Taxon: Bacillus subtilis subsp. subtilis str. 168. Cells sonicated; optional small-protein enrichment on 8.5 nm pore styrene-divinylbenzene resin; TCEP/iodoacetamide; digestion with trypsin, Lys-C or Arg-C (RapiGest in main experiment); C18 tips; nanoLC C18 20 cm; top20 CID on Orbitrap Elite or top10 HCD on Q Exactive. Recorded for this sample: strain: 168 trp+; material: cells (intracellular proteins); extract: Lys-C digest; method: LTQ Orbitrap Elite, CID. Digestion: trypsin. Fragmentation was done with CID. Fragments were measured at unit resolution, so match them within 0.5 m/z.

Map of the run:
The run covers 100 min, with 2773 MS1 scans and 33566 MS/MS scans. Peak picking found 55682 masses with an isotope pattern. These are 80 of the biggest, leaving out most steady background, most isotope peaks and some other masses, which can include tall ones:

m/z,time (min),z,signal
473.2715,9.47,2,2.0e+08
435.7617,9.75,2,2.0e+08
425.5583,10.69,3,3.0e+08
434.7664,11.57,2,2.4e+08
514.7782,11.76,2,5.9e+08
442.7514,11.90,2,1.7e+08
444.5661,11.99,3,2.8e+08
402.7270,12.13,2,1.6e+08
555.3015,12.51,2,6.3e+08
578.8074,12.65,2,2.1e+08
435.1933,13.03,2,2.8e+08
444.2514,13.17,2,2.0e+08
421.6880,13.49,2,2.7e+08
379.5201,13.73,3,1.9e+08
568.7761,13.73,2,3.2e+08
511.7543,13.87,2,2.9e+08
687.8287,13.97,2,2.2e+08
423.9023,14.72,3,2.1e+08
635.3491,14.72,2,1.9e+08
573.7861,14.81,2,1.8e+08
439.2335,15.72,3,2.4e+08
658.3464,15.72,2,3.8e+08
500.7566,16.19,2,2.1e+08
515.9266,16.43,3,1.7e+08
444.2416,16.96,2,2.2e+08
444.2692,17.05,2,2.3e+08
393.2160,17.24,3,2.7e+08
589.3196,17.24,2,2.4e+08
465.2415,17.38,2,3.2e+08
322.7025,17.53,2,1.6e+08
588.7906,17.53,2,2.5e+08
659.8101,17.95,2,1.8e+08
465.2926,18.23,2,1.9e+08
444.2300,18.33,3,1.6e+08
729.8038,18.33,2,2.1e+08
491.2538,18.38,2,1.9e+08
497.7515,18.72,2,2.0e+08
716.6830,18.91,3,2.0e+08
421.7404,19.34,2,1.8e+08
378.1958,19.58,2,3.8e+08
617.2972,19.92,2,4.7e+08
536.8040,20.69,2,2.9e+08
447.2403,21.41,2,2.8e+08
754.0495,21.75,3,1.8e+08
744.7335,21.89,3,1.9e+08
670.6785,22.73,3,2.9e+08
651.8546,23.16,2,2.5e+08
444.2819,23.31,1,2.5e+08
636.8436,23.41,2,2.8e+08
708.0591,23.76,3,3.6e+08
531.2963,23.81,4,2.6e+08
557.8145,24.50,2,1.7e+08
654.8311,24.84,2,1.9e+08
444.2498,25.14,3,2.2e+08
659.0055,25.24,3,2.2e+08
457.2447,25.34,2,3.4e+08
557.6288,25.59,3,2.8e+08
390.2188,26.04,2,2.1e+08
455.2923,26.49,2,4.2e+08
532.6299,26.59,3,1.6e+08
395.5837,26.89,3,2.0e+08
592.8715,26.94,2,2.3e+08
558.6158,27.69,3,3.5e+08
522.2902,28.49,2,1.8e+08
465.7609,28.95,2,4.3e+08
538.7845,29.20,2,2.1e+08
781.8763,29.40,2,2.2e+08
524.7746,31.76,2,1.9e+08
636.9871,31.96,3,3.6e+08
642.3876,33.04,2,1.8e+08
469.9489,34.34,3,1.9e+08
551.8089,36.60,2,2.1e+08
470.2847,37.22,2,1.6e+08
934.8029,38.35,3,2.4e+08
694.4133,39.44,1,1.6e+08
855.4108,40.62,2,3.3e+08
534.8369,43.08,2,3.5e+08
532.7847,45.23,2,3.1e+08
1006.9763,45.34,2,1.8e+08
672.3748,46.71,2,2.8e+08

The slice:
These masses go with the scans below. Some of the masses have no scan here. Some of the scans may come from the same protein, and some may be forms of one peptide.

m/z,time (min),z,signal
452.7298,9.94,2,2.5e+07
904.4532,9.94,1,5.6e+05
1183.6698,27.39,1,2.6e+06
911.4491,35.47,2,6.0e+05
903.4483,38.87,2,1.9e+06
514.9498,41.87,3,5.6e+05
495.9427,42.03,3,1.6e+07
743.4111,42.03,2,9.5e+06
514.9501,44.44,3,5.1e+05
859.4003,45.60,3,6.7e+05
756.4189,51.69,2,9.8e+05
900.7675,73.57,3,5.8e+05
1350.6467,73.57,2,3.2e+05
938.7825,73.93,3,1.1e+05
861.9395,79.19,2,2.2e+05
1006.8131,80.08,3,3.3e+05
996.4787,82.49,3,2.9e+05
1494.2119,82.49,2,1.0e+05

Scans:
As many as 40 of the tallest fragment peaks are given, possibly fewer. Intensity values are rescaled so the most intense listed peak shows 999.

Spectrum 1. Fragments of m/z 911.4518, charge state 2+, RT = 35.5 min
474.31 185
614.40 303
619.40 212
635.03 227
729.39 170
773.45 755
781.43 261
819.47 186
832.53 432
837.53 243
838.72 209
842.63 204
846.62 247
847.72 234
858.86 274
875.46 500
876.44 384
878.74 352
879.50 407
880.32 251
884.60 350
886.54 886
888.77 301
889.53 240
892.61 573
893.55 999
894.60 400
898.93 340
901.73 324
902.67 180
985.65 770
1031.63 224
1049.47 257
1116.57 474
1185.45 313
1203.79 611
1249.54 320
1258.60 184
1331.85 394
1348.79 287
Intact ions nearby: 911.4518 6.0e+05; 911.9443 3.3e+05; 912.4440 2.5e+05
Proposed peptide: SAM[+15.9949]GQQSMVIDAIQAGAK
Chance of being right: 90%
Runners-up: -
Protein: Chemotaxis protein CheY (cheY, P24072)
Peak annotations: 474.31 y5 or b5-NH3 | 619.40 b6 | 773.45 y8 | 819.47 b8-H2O | 832.53 y16++ | 837.53 b8 | 886.54 y9 | 985.65 y10 | 1031.63 b10-H2O | 1049.47 b10 | 1116.57 y11 | 1203.79 y12 | 1331.85 y13 | 1348.79 b13

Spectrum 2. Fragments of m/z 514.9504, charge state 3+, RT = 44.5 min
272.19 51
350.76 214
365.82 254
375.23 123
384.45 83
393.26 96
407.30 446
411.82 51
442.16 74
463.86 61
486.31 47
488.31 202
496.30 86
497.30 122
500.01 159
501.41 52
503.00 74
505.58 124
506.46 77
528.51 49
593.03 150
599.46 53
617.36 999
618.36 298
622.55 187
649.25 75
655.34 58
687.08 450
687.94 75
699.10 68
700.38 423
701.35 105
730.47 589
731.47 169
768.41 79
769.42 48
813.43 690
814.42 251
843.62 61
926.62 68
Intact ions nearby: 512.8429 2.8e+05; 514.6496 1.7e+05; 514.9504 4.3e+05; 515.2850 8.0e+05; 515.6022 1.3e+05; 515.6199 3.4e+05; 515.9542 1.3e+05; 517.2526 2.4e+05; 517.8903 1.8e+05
Proposed peptide: [+57.0215]-LERDELIEELVK
Chance of being right: 70%
Runners-up: LE[+57.0215]RDELIEELVK [10%]
The site of the modification is ambiguous.
Protein: UPF0297 protein YrzL (yrzL, Q7WY61), if the peptide is right
Peak annotations, assuming the first: 272.19 a2 | 350.76 b5++ | 365.82 y6++ | 407.30 b6++ | 463.86 b7++ | 488.31 y4 | 528.51 b8++ | 593.03 b9++ | 617.36 y5 | 618.36 y5 M+1 | 622.55 y10++ | 687.08 y11++ | 699.10 b11++ | 700.38 b5 | 701.35 b5 M+1 | 730.47 y6 | 731.47 y6 M+1 | 813.43 b6 | 814.42 b6 M+1 | 843.62 y7 | 926.62 b7

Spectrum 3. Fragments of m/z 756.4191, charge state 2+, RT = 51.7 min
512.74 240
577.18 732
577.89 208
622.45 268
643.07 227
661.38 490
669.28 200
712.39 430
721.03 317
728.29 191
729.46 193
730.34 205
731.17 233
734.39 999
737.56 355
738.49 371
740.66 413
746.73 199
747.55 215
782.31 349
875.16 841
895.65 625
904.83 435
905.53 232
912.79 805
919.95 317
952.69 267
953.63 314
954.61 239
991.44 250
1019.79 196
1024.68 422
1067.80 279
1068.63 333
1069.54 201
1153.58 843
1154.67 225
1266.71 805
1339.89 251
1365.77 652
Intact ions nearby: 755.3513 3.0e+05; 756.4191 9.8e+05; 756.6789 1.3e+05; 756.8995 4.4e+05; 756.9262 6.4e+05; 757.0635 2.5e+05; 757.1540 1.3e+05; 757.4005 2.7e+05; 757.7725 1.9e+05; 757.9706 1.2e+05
Proposed peptide: [+26.0157]-LERDELIEELVK
Chance of being right: 70%
Runners-up: -
Protein: UPF0297 protein YrzL (yrzL, Q7WY61), if the peptide is right
Peak annotations: 622.45 y10++ | 669.28 b5 | 730.34 y6 | 747.55 parent-H2O++ | 782.31 b6 | 895.65 b7 | 1024.68 b8 | 1153.58 b9 | 1154.67 b9 M+1 | 1266.71 b10 | 1365.77 b11

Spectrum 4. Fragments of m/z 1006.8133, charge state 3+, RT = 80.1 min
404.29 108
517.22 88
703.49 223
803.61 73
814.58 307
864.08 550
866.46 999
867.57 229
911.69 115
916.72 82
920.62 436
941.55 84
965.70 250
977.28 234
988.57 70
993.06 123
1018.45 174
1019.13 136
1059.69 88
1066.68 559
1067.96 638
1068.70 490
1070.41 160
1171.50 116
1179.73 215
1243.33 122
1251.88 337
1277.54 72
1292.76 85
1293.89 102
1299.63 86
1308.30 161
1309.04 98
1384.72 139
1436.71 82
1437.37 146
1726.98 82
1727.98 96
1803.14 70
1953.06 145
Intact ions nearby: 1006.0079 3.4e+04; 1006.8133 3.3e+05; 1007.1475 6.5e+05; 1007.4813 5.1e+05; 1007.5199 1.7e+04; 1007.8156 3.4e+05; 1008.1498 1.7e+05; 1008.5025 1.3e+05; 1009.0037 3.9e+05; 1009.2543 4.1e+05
Proposed peptide: FNFSDDSAE[+57.0215]TNVNEVLITVYDALQEK
Chance of being right: 25%
Runners-up: [+57.0215]-FNFSDDSAETNVNEVLITVYDALQEK [25%]; FNFSD[+57.0215]DSAETNVNEVLITVYDALQEK [10%]; FNFSDD[+57.0215]SAETNVNEVLITVYDALQEK [10%]
The site of the modification is ambiguous.
Protein: UPF0297 protein YrzL (yrzL, Q7WY61), if the peptide is right
Peak annotations, assuming the first: 404.29 y3 | 517.22 y4 | 703.49 y6 | 814.58 b14++ | 864.08 b15++ | 866.46 y7 | 911.69 b16-H2O++ | 920.62 b16++ | 965.70 y8 | 977.28 b17++ | 1018.45 b18-H2O++ | 1066.68 y9 | 1067.96 y18++ or b19-H2O++ | 1070.41 b9 | 1171.50 b10 | 1179.73 y10 | 1251.88 b22++ | 1292.76 y11 | 1308.30 b23++ | 1384.72 b12 | 1726.98 b15 | 1727.98 b15 M+1 | 1953.06 b17

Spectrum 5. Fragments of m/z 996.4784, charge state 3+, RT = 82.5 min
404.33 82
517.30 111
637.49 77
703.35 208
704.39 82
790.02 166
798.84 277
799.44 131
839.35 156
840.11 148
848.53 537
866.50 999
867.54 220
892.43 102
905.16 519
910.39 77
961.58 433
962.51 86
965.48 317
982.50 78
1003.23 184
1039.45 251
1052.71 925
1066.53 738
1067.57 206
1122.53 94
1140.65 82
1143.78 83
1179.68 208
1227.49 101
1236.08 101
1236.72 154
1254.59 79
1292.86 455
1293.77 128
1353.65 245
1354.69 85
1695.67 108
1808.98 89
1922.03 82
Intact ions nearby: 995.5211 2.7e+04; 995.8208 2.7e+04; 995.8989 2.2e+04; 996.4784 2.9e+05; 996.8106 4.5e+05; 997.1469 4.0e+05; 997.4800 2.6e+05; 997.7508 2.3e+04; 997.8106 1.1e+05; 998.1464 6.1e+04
Proposed peptide: [+26.0157]-FNFSDDSAETNVNEVLITVYDALQEK
Chance of being right: 85%
Runners-up: -
Protein: UPF0297 protein YrzL (yrzL, Q7WY61)
Peak annotations: 404.33 y3 | 517.30 y4 | 637.49 b5 | 703.35 y6 | 704.39 y6 M+1 | 790.02 b14-H2O++ | 798.84 b14++ | 839.35 b7 | 848.53 b15++ | 866.50 y7 | 892.43 b8-H2O | 905.16 b16++ | 910.39 b8 | 961.58 b17++ | 965.48 y8 | 1003.23 b18-H2O++ | 1039.45 b9 | 1052.71 b19-H2O++ | 1066.53 y9 | 1067.57 y9 M+1 | 1122.53 b10-H2O | 1179.68 y10 | 1236.08 b22++ | 1254.59 b11 | 1292.86 b23++ or y11 | 1353.65 b12 | 1354.69 b12 M+1 | 1695.67 b15 | 1922.03 b17

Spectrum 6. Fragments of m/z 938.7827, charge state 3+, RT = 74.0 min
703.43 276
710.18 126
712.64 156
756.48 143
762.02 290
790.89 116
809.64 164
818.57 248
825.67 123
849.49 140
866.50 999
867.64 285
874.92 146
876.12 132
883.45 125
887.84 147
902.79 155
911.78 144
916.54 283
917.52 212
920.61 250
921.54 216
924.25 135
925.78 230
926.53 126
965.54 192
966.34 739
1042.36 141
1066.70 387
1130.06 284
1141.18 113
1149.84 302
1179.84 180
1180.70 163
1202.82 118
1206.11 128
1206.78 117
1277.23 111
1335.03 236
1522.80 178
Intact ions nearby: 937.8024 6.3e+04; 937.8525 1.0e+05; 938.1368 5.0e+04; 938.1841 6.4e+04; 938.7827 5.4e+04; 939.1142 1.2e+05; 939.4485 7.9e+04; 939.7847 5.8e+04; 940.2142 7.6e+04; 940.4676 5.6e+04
Against scan 5, the neutral mass is about 173.09 Da lighter. Shared peaks include that scan's y6, y8, y9 and y10. Moved by the same mass, divided by the ion's charge: that scan's b14++ to 712.64 (b13++ here), b15 to 1522.80 (b14 here), b15++ to 762.02 (b14++ here), b17++ to 874.92 (b16++ here), b22++ to 1149.84 (b21++ here).
Proposed peptide: NFSDDSAETNVNEVLITVYDALQEK
Chance of being right: 90%
Runners-up: -
Protein: UPF0297 protein YrzL (yrzL, Q7WY61)
Peak annotations: 703.43 y6 | 712.64 b13++ | 762.02 b14++ | 849.49 b8-NH3 or y7-NH3 | 866.50 y7 or b8 | 874.92 b16++ | 925.78 b17++ | 965.54 y8 | 966.34 b18-H2O++ or y17-H2O++ | 1066.70 y9 | 1149.84 b21++ | 1179.84 y10 | 1206.11 b22++ | 1277.23 y23++ | 1335.03 b24++ | 1522.80 b14

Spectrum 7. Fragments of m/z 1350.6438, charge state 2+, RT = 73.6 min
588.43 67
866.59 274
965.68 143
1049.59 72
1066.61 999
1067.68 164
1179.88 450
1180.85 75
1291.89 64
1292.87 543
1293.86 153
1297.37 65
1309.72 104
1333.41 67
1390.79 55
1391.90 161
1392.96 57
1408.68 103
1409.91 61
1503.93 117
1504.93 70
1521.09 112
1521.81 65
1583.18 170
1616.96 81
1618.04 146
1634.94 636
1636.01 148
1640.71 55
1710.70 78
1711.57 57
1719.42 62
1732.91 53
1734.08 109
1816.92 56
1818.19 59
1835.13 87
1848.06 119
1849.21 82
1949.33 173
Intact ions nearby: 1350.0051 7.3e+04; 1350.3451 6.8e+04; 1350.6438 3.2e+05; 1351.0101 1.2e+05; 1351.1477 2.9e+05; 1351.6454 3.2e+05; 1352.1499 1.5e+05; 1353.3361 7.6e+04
Compared with scan 6, the neutral mass is about 114.05 Da lighter. Shared peaks include scan 6's y8 and y10. Shifted by that mass: scan 6's b14 to 1408.68 (b13 here).
Proposed peptide: FSDDSAETNVNEVLITVYDALQEK
Chance of being right: 99%
Runners-up: -
Protein: UPF0297 protein YrzL (yrzL, Q7WY61)
Peak annotations: 588.43 y5 | 866.59 y7 | 965.68 y8 | 1066.61 b10 or y9 | 1179.88 y10 | 1180.85 y10 M+1 | 1291.89 b12-H2O | 1292.87 y11 | 1293.86 y11 M+1 | 1309.72 b12 | 1390.79 b13-H2O | 1391.90 y12 | 1392.96 y12 M+1 | 1408.68 b13 | 1503.93 y13-NH3 or b14-H2O | 1521.09 y13 | 1521.81 b14 | 1616.96 b15-H2O or y14-H2O | 1618.04 y14-NH3 or b15-NH3 | 1634.94 y14 or b15 | 1734.08 y15 | 1816.92 b17-H2O | 1818.19 b17-NH3 | 1835.13 b17 | 1848.06 y16 | 1849.21 y16 M+1 | 1949.33 y17

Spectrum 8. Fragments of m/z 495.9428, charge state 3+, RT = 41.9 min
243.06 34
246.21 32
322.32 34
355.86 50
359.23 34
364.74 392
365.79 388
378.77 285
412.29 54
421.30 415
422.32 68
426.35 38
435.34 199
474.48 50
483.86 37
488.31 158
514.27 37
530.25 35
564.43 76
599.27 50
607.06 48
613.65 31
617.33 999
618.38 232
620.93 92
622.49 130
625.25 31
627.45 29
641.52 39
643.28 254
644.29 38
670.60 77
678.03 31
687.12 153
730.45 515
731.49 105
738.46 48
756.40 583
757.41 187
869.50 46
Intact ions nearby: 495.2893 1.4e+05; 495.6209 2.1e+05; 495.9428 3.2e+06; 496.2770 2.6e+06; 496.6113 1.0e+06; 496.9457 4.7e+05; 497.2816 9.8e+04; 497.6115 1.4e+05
Proposed peptide: LERDELIEELVK
Chance of being right: 99%
Runners-up: -
Protein: UPF0297 protein YrzL (yrzL, Q7WY61)
Peak annotations: 243.06 b2 | 246.21 y2 | 322.32 b5++ | 359.23 y3 | 378.77 b6++ | 435.34 b7++ | 488.31 y4 | 514.27 b4 | 564.43 b9++ | 599.27 y5-H2O | 617.33 y5 | 618.38 y5 M+1 | 620.93 b10++ | 622.49 y10++ | 625.25 b5-H2O | 643.28 b5 | 644.29 b5 M+1 | 670.60 b11++ | 687.12 y11++ | 730.45 y6 | 731.49 y6 M+1 | 738.46 b6-H2O | 756.40 b6 | 757.41 b6 M+1 | 869.50 b7

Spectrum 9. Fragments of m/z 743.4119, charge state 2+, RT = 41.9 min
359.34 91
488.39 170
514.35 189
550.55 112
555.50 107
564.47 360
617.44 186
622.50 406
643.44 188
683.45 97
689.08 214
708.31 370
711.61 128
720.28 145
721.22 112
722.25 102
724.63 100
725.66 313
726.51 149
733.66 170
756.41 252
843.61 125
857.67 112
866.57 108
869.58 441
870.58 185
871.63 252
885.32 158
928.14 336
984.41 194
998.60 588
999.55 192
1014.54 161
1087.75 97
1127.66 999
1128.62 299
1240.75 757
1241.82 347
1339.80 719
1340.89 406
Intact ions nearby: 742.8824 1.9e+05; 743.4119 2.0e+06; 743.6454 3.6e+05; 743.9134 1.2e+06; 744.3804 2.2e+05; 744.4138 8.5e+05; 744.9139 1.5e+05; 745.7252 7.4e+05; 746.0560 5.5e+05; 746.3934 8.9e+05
Same neutral mass as scan 8, in a different charge state and at about the same time. The peaks in common include that scan's b5, b6, b7, b9++, y3, y4, y5 and y10++.
Proposed peptide: LERDELIEELVK
Chance of being right: 99%
Runners-up: -
Protein: UPF0297 protein YrzL (yrzL, Q7WY61)
Peak annotations: 359.34 y3 | 488.39 y4 | 514.35 b4 | 564.47 b9++ | 617.44 y5 | 622.50 y10++ | 643.44 b5 | 756.41 b6 | 843.61 y7 | 869.58 b7 | 870.58 b7 M+1 | 998.60 b8 | 999.55 b8 M+1 | 1087.75 y9 | 1127.66 b9 | 1128.62 b9 M+1 | 1240.75 b10 | 1241.82 b10 M+1 | 1339.80 b11 | 1340.89 b11 M+1

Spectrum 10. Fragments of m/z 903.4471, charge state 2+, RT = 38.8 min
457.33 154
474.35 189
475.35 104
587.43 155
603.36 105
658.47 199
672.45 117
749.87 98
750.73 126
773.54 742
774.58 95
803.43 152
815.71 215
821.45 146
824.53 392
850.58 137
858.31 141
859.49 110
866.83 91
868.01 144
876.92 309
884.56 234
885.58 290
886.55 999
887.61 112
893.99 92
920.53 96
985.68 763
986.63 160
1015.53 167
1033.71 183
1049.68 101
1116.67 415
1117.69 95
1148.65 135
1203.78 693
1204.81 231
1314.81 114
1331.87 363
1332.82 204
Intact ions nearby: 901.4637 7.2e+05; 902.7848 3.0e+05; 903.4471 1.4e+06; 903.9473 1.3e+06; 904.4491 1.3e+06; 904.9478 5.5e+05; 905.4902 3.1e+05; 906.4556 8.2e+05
Against scan 1, this peptide measures about 16.01 Da lighter. The peaks in common include scan 1's y8, y9, y10, y11, y12 and y13. Moved by the same mass, divided by the ion's charge: that scan's b6 to 603.36, b8 to 821.45, b10 to 1033.71, y16++ to 824.53.
Proposed peptide: SAMGQQSMVIDAIQAGAK
Chance of being right: 99%
Runners-up: -
Protein: Chemotaxis protein CheY (cheY, P24072)
Peak annotations: 457.33 b5-H2O or y5-NH3 | 474.35 y5 | 475.35 b5 | 587.43 y6 | 603.36 b6 | 658.47 y7 | 672.45 b7-H2O | 773.54 y8 | 774.58 y8 M+1 | 803.43 b8-H2O | 815.71 y16-H2O++ | 821.45 b8 | 824.53 y16++ | 886.55 y9 | 887.61 y9 M+1 | 920.53 b9 | 985.68 y10 | 986.63 y10 M+1 | 1015.53 b10-H2O | 1033.71 b10 | 1116.67 y11 | 1117.69 y11 M+1 | 1148.65 b11 | 1203.78 y12 | 1204.81 y12 M+1 | 1314.81 y13-NH3 or b13-H2O | 1331.87 y13

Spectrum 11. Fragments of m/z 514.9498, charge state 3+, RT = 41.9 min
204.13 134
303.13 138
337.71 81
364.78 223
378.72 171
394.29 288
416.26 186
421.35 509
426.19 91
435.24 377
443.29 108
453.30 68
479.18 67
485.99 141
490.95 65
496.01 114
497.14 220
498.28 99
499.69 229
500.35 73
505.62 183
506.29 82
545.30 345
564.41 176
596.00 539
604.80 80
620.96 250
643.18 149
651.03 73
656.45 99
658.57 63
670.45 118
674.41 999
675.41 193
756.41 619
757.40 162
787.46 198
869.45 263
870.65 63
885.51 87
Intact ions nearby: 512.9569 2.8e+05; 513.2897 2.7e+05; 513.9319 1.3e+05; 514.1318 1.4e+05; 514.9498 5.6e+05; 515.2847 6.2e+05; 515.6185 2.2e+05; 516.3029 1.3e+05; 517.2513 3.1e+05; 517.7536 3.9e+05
Proposed peptide: no confident match

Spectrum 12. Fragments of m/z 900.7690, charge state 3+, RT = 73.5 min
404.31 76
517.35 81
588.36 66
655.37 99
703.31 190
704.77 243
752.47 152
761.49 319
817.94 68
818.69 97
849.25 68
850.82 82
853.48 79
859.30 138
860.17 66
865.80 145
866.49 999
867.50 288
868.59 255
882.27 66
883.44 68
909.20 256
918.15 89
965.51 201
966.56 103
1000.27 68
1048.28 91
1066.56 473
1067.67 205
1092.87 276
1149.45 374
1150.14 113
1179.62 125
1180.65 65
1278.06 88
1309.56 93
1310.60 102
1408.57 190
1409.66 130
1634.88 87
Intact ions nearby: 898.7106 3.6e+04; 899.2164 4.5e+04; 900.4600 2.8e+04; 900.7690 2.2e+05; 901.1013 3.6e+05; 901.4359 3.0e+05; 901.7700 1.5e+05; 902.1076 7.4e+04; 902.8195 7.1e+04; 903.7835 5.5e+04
Same neutral mass as scan 7, in a different charge state and at about the same time. The peaks in common include scan 7's b12, b13, y5, y7, y8 and y10.
Proposed peptide: FSDDSAETNVNEVLITVYDALQEK
Chance of being right: 99%
Runners-up: -
Protein: UPF0297 protein YrzL (yrzL, Q7WY61)
Peak annotations: 404.31 y3 | 517.35 y4 | 588.36 y5 | 655.37 b12++ | 703.31 y6 | 704.77 b13++ | 853.48 b8 | 866.49 y7 | 909.20 b17-H2O++ | 918.15 b17++ | 965.51 y8 | 966.56 y8 M+1 | 1066.56 y9 | 1067.67 y9 M+1 | 1092.87 b20++ | 1149.45 b21++ | 1179.62 y10 | 1180.65 y10 M+1 | 1278.06 b23++ | 1309.56 b12 | 1408.57 b13 | 1409.66 b13 M+1 | 1634.88 y14

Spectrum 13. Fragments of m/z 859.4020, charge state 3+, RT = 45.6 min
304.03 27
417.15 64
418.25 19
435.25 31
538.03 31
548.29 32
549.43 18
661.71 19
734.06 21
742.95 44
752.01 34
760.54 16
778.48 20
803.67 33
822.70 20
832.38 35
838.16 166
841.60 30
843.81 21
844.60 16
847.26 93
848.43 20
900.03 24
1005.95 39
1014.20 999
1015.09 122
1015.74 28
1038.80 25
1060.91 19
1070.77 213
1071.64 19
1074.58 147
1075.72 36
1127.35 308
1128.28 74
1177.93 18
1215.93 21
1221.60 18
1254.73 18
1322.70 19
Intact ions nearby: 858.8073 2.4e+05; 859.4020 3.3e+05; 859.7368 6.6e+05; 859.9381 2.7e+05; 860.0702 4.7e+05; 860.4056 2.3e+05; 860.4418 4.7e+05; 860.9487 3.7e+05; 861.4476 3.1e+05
Proposed peptide: EHSPDLVTM[+15.9949]DITM[+15.9949]PEMDGITALK
Chance of being right: 90%
Runners-up: -
Protein: Chemotaxis protein CheY (cheY, P24072)
Peak annotations: 548.29 b5-H2O | 742.95 b13-H2O++ | 752.01 b13++ | 778.48 b7 | 900.03 y16++ | 1005.95 y18++ | 1074.58 y10 | 1075.72 y10 M+1 | 1221.60 y11 | 1322.70 y12

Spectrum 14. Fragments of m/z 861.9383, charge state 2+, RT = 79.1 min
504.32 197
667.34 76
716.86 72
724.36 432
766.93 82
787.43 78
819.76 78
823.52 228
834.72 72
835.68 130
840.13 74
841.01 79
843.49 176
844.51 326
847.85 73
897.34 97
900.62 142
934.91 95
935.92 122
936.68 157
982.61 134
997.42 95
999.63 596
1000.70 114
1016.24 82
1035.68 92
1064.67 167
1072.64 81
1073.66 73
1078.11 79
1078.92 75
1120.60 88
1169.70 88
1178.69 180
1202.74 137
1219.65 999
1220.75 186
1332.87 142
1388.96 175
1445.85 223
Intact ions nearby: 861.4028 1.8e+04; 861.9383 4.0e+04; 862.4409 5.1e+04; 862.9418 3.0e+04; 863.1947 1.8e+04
Proposed peptide: GYNPINQIVGYLLSGD
Chance of being right: 99%
Runners-up: -
Protein: UPF0297 protein YrzL (yrzL, Q7WY61)
Peak annotations: 504.32 y5 | 667.34 y6 | 724.36 y7 | 787.43 b7 | 823.52 y8 | 900.62 b8 | 936.68 y9 | 982.61 b9-NH3 | 999.63 b9 | 1000.70 b9 M+1 | 1064.67 y10 | 1178.69 y11 | 1202.74 b11-NH3 | 1219.65 b11 | 1220.75 b11 M+1 | 1332.87 b12 | 1388.96 y13 | 1445.85 b13

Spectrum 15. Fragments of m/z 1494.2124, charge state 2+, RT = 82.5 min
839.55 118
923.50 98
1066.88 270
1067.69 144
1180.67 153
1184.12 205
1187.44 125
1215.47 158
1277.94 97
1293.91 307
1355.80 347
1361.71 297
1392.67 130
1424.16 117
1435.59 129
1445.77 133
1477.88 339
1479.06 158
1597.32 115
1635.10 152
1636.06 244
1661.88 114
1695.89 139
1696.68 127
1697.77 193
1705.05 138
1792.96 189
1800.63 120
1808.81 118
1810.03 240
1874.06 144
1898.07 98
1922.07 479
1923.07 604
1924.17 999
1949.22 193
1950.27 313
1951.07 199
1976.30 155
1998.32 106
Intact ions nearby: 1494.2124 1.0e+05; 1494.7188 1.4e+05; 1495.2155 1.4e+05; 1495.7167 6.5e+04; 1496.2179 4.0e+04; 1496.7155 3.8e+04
Proposed peptide: [+26.0157]-FNFSDDSAETNVNEVLITVYDALQEK
Chance of being right: 40%
Runners-up: -
Protein: UPF0297 protein YrzL (yrzL, Q7WY61), if the peptide is right
Peak annotations: 839.55 b7 | 1635.10 y14 | 1695.89 b15 | 1922.07 b17 | 1923.07 b17 M+1 | 1949.22 y17

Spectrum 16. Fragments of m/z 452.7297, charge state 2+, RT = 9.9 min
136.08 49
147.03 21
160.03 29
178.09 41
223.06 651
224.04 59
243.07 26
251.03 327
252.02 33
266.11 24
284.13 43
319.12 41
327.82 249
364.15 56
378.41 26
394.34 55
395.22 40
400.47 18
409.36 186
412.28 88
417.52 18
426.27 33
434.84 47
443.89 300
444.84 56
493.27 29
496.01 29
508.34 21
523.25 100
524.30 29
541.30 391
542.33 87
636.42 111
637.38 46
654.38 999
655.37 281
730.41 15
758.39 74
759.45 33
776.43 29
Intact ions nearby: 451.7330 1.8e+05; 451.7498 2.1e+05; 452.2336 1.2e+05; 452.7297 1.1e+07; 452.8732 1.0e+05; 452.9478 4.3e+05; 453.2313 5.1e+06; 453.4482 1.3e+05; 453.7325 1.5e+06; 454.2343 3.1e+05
Proposed peptide: SYLEQHK
Chance of being right: 99%
Runners-up: -
Protein: UPF0297 protein YrzL (yrzL, Q7WY61)
Peak annotations: 136.08 immonium Y | 147.03 y1 | 223.06 a2 | 251.03 b2 | 266.11 y2-H2O | 284.13 y2 | 327.82 y5++ | 364.15 b3 | 394.34 y3-H2O | 409.36 y6++ | 412.28 y3 | 443.89 parent-H2O++ | 493.27 b4 | 523.25 y4-H2O | 541.30 y4 | 542.33 y4 M+1 | 636.42 y5-H2O | 654.38 y5 | 655.37 y5 M+1 | 730.41 a6 | 758.39 b6 | 759.45 b6 M+1

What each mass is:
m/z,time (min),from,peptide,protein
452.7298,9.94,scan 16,SYLEQHK,yrzL
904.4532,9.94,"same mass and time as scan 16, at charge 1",SYLEQHK,yrzL
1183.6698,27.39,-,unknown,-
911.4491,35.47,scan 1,SAM[+15.9949]GQQSMVIDAIQAGAK,cheY
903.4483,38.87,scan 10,SAMGQQSMVIDAIQAGAK,cheY
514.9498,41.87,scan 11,unknown,-
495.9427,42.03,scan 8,LERDELIEELVK,yrzL
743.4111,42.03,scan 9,LERDELIEELVK,yrzL
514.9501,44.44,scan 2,[+57.0215]-LERDELIEELVK (uncertain),"yrzL, if the peptide is right"
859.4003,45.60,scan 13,EHSPDLVTM[+15.9949]DITM[+15.9949]PEMDGITALK,cheY
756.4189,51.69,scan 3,[+26.0157]-LERDELIEELVK (uncertain),"yrzL, if the peptide is right"
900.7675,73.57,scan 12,FSDDSAETNVNEVLITVYDALQEK,yrzL
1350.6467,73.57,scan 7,FSDDSAETNVNEVLITVYDALQEK,yrzL
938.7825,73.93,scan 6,NFSDDSAETNVNEVLITVYDALQEK,yrzL
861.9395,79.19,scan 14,GYNPINQIVGYLLSGD,yrzL
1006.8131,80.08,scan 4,FNFSDDSAE[+57.0215]TNVNEVLITVYDALQEK (only a guess),"yrzL, if the peptide is right"
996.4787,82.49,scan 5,[+26.0157]-FNFSDDSAETNVNEVLITVYDALQEK,yrzL
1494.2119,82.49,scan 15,[+26.0157]-FNFSDDSAETNVNEVLITVYDALQEK (only a guess),"yrzL, if the peptide is right"

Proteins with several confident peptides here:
- Scans 1, 10 and 13: 2 peptides of Chemotaxis protein CheY (cheY, P24072). These scans cover residues 45-67 and 82-99 of its 120 residues.
- Scans 5, 6, 7, 8, 9, 12, 14 and 16: 6 peptides of UPF0297 protein YrzL (yrzL, Q7WY61). These scans cover residues 10-51 and 68-86 of its 88 residues. Scans 2, 3, 4 and 15 may belong here too.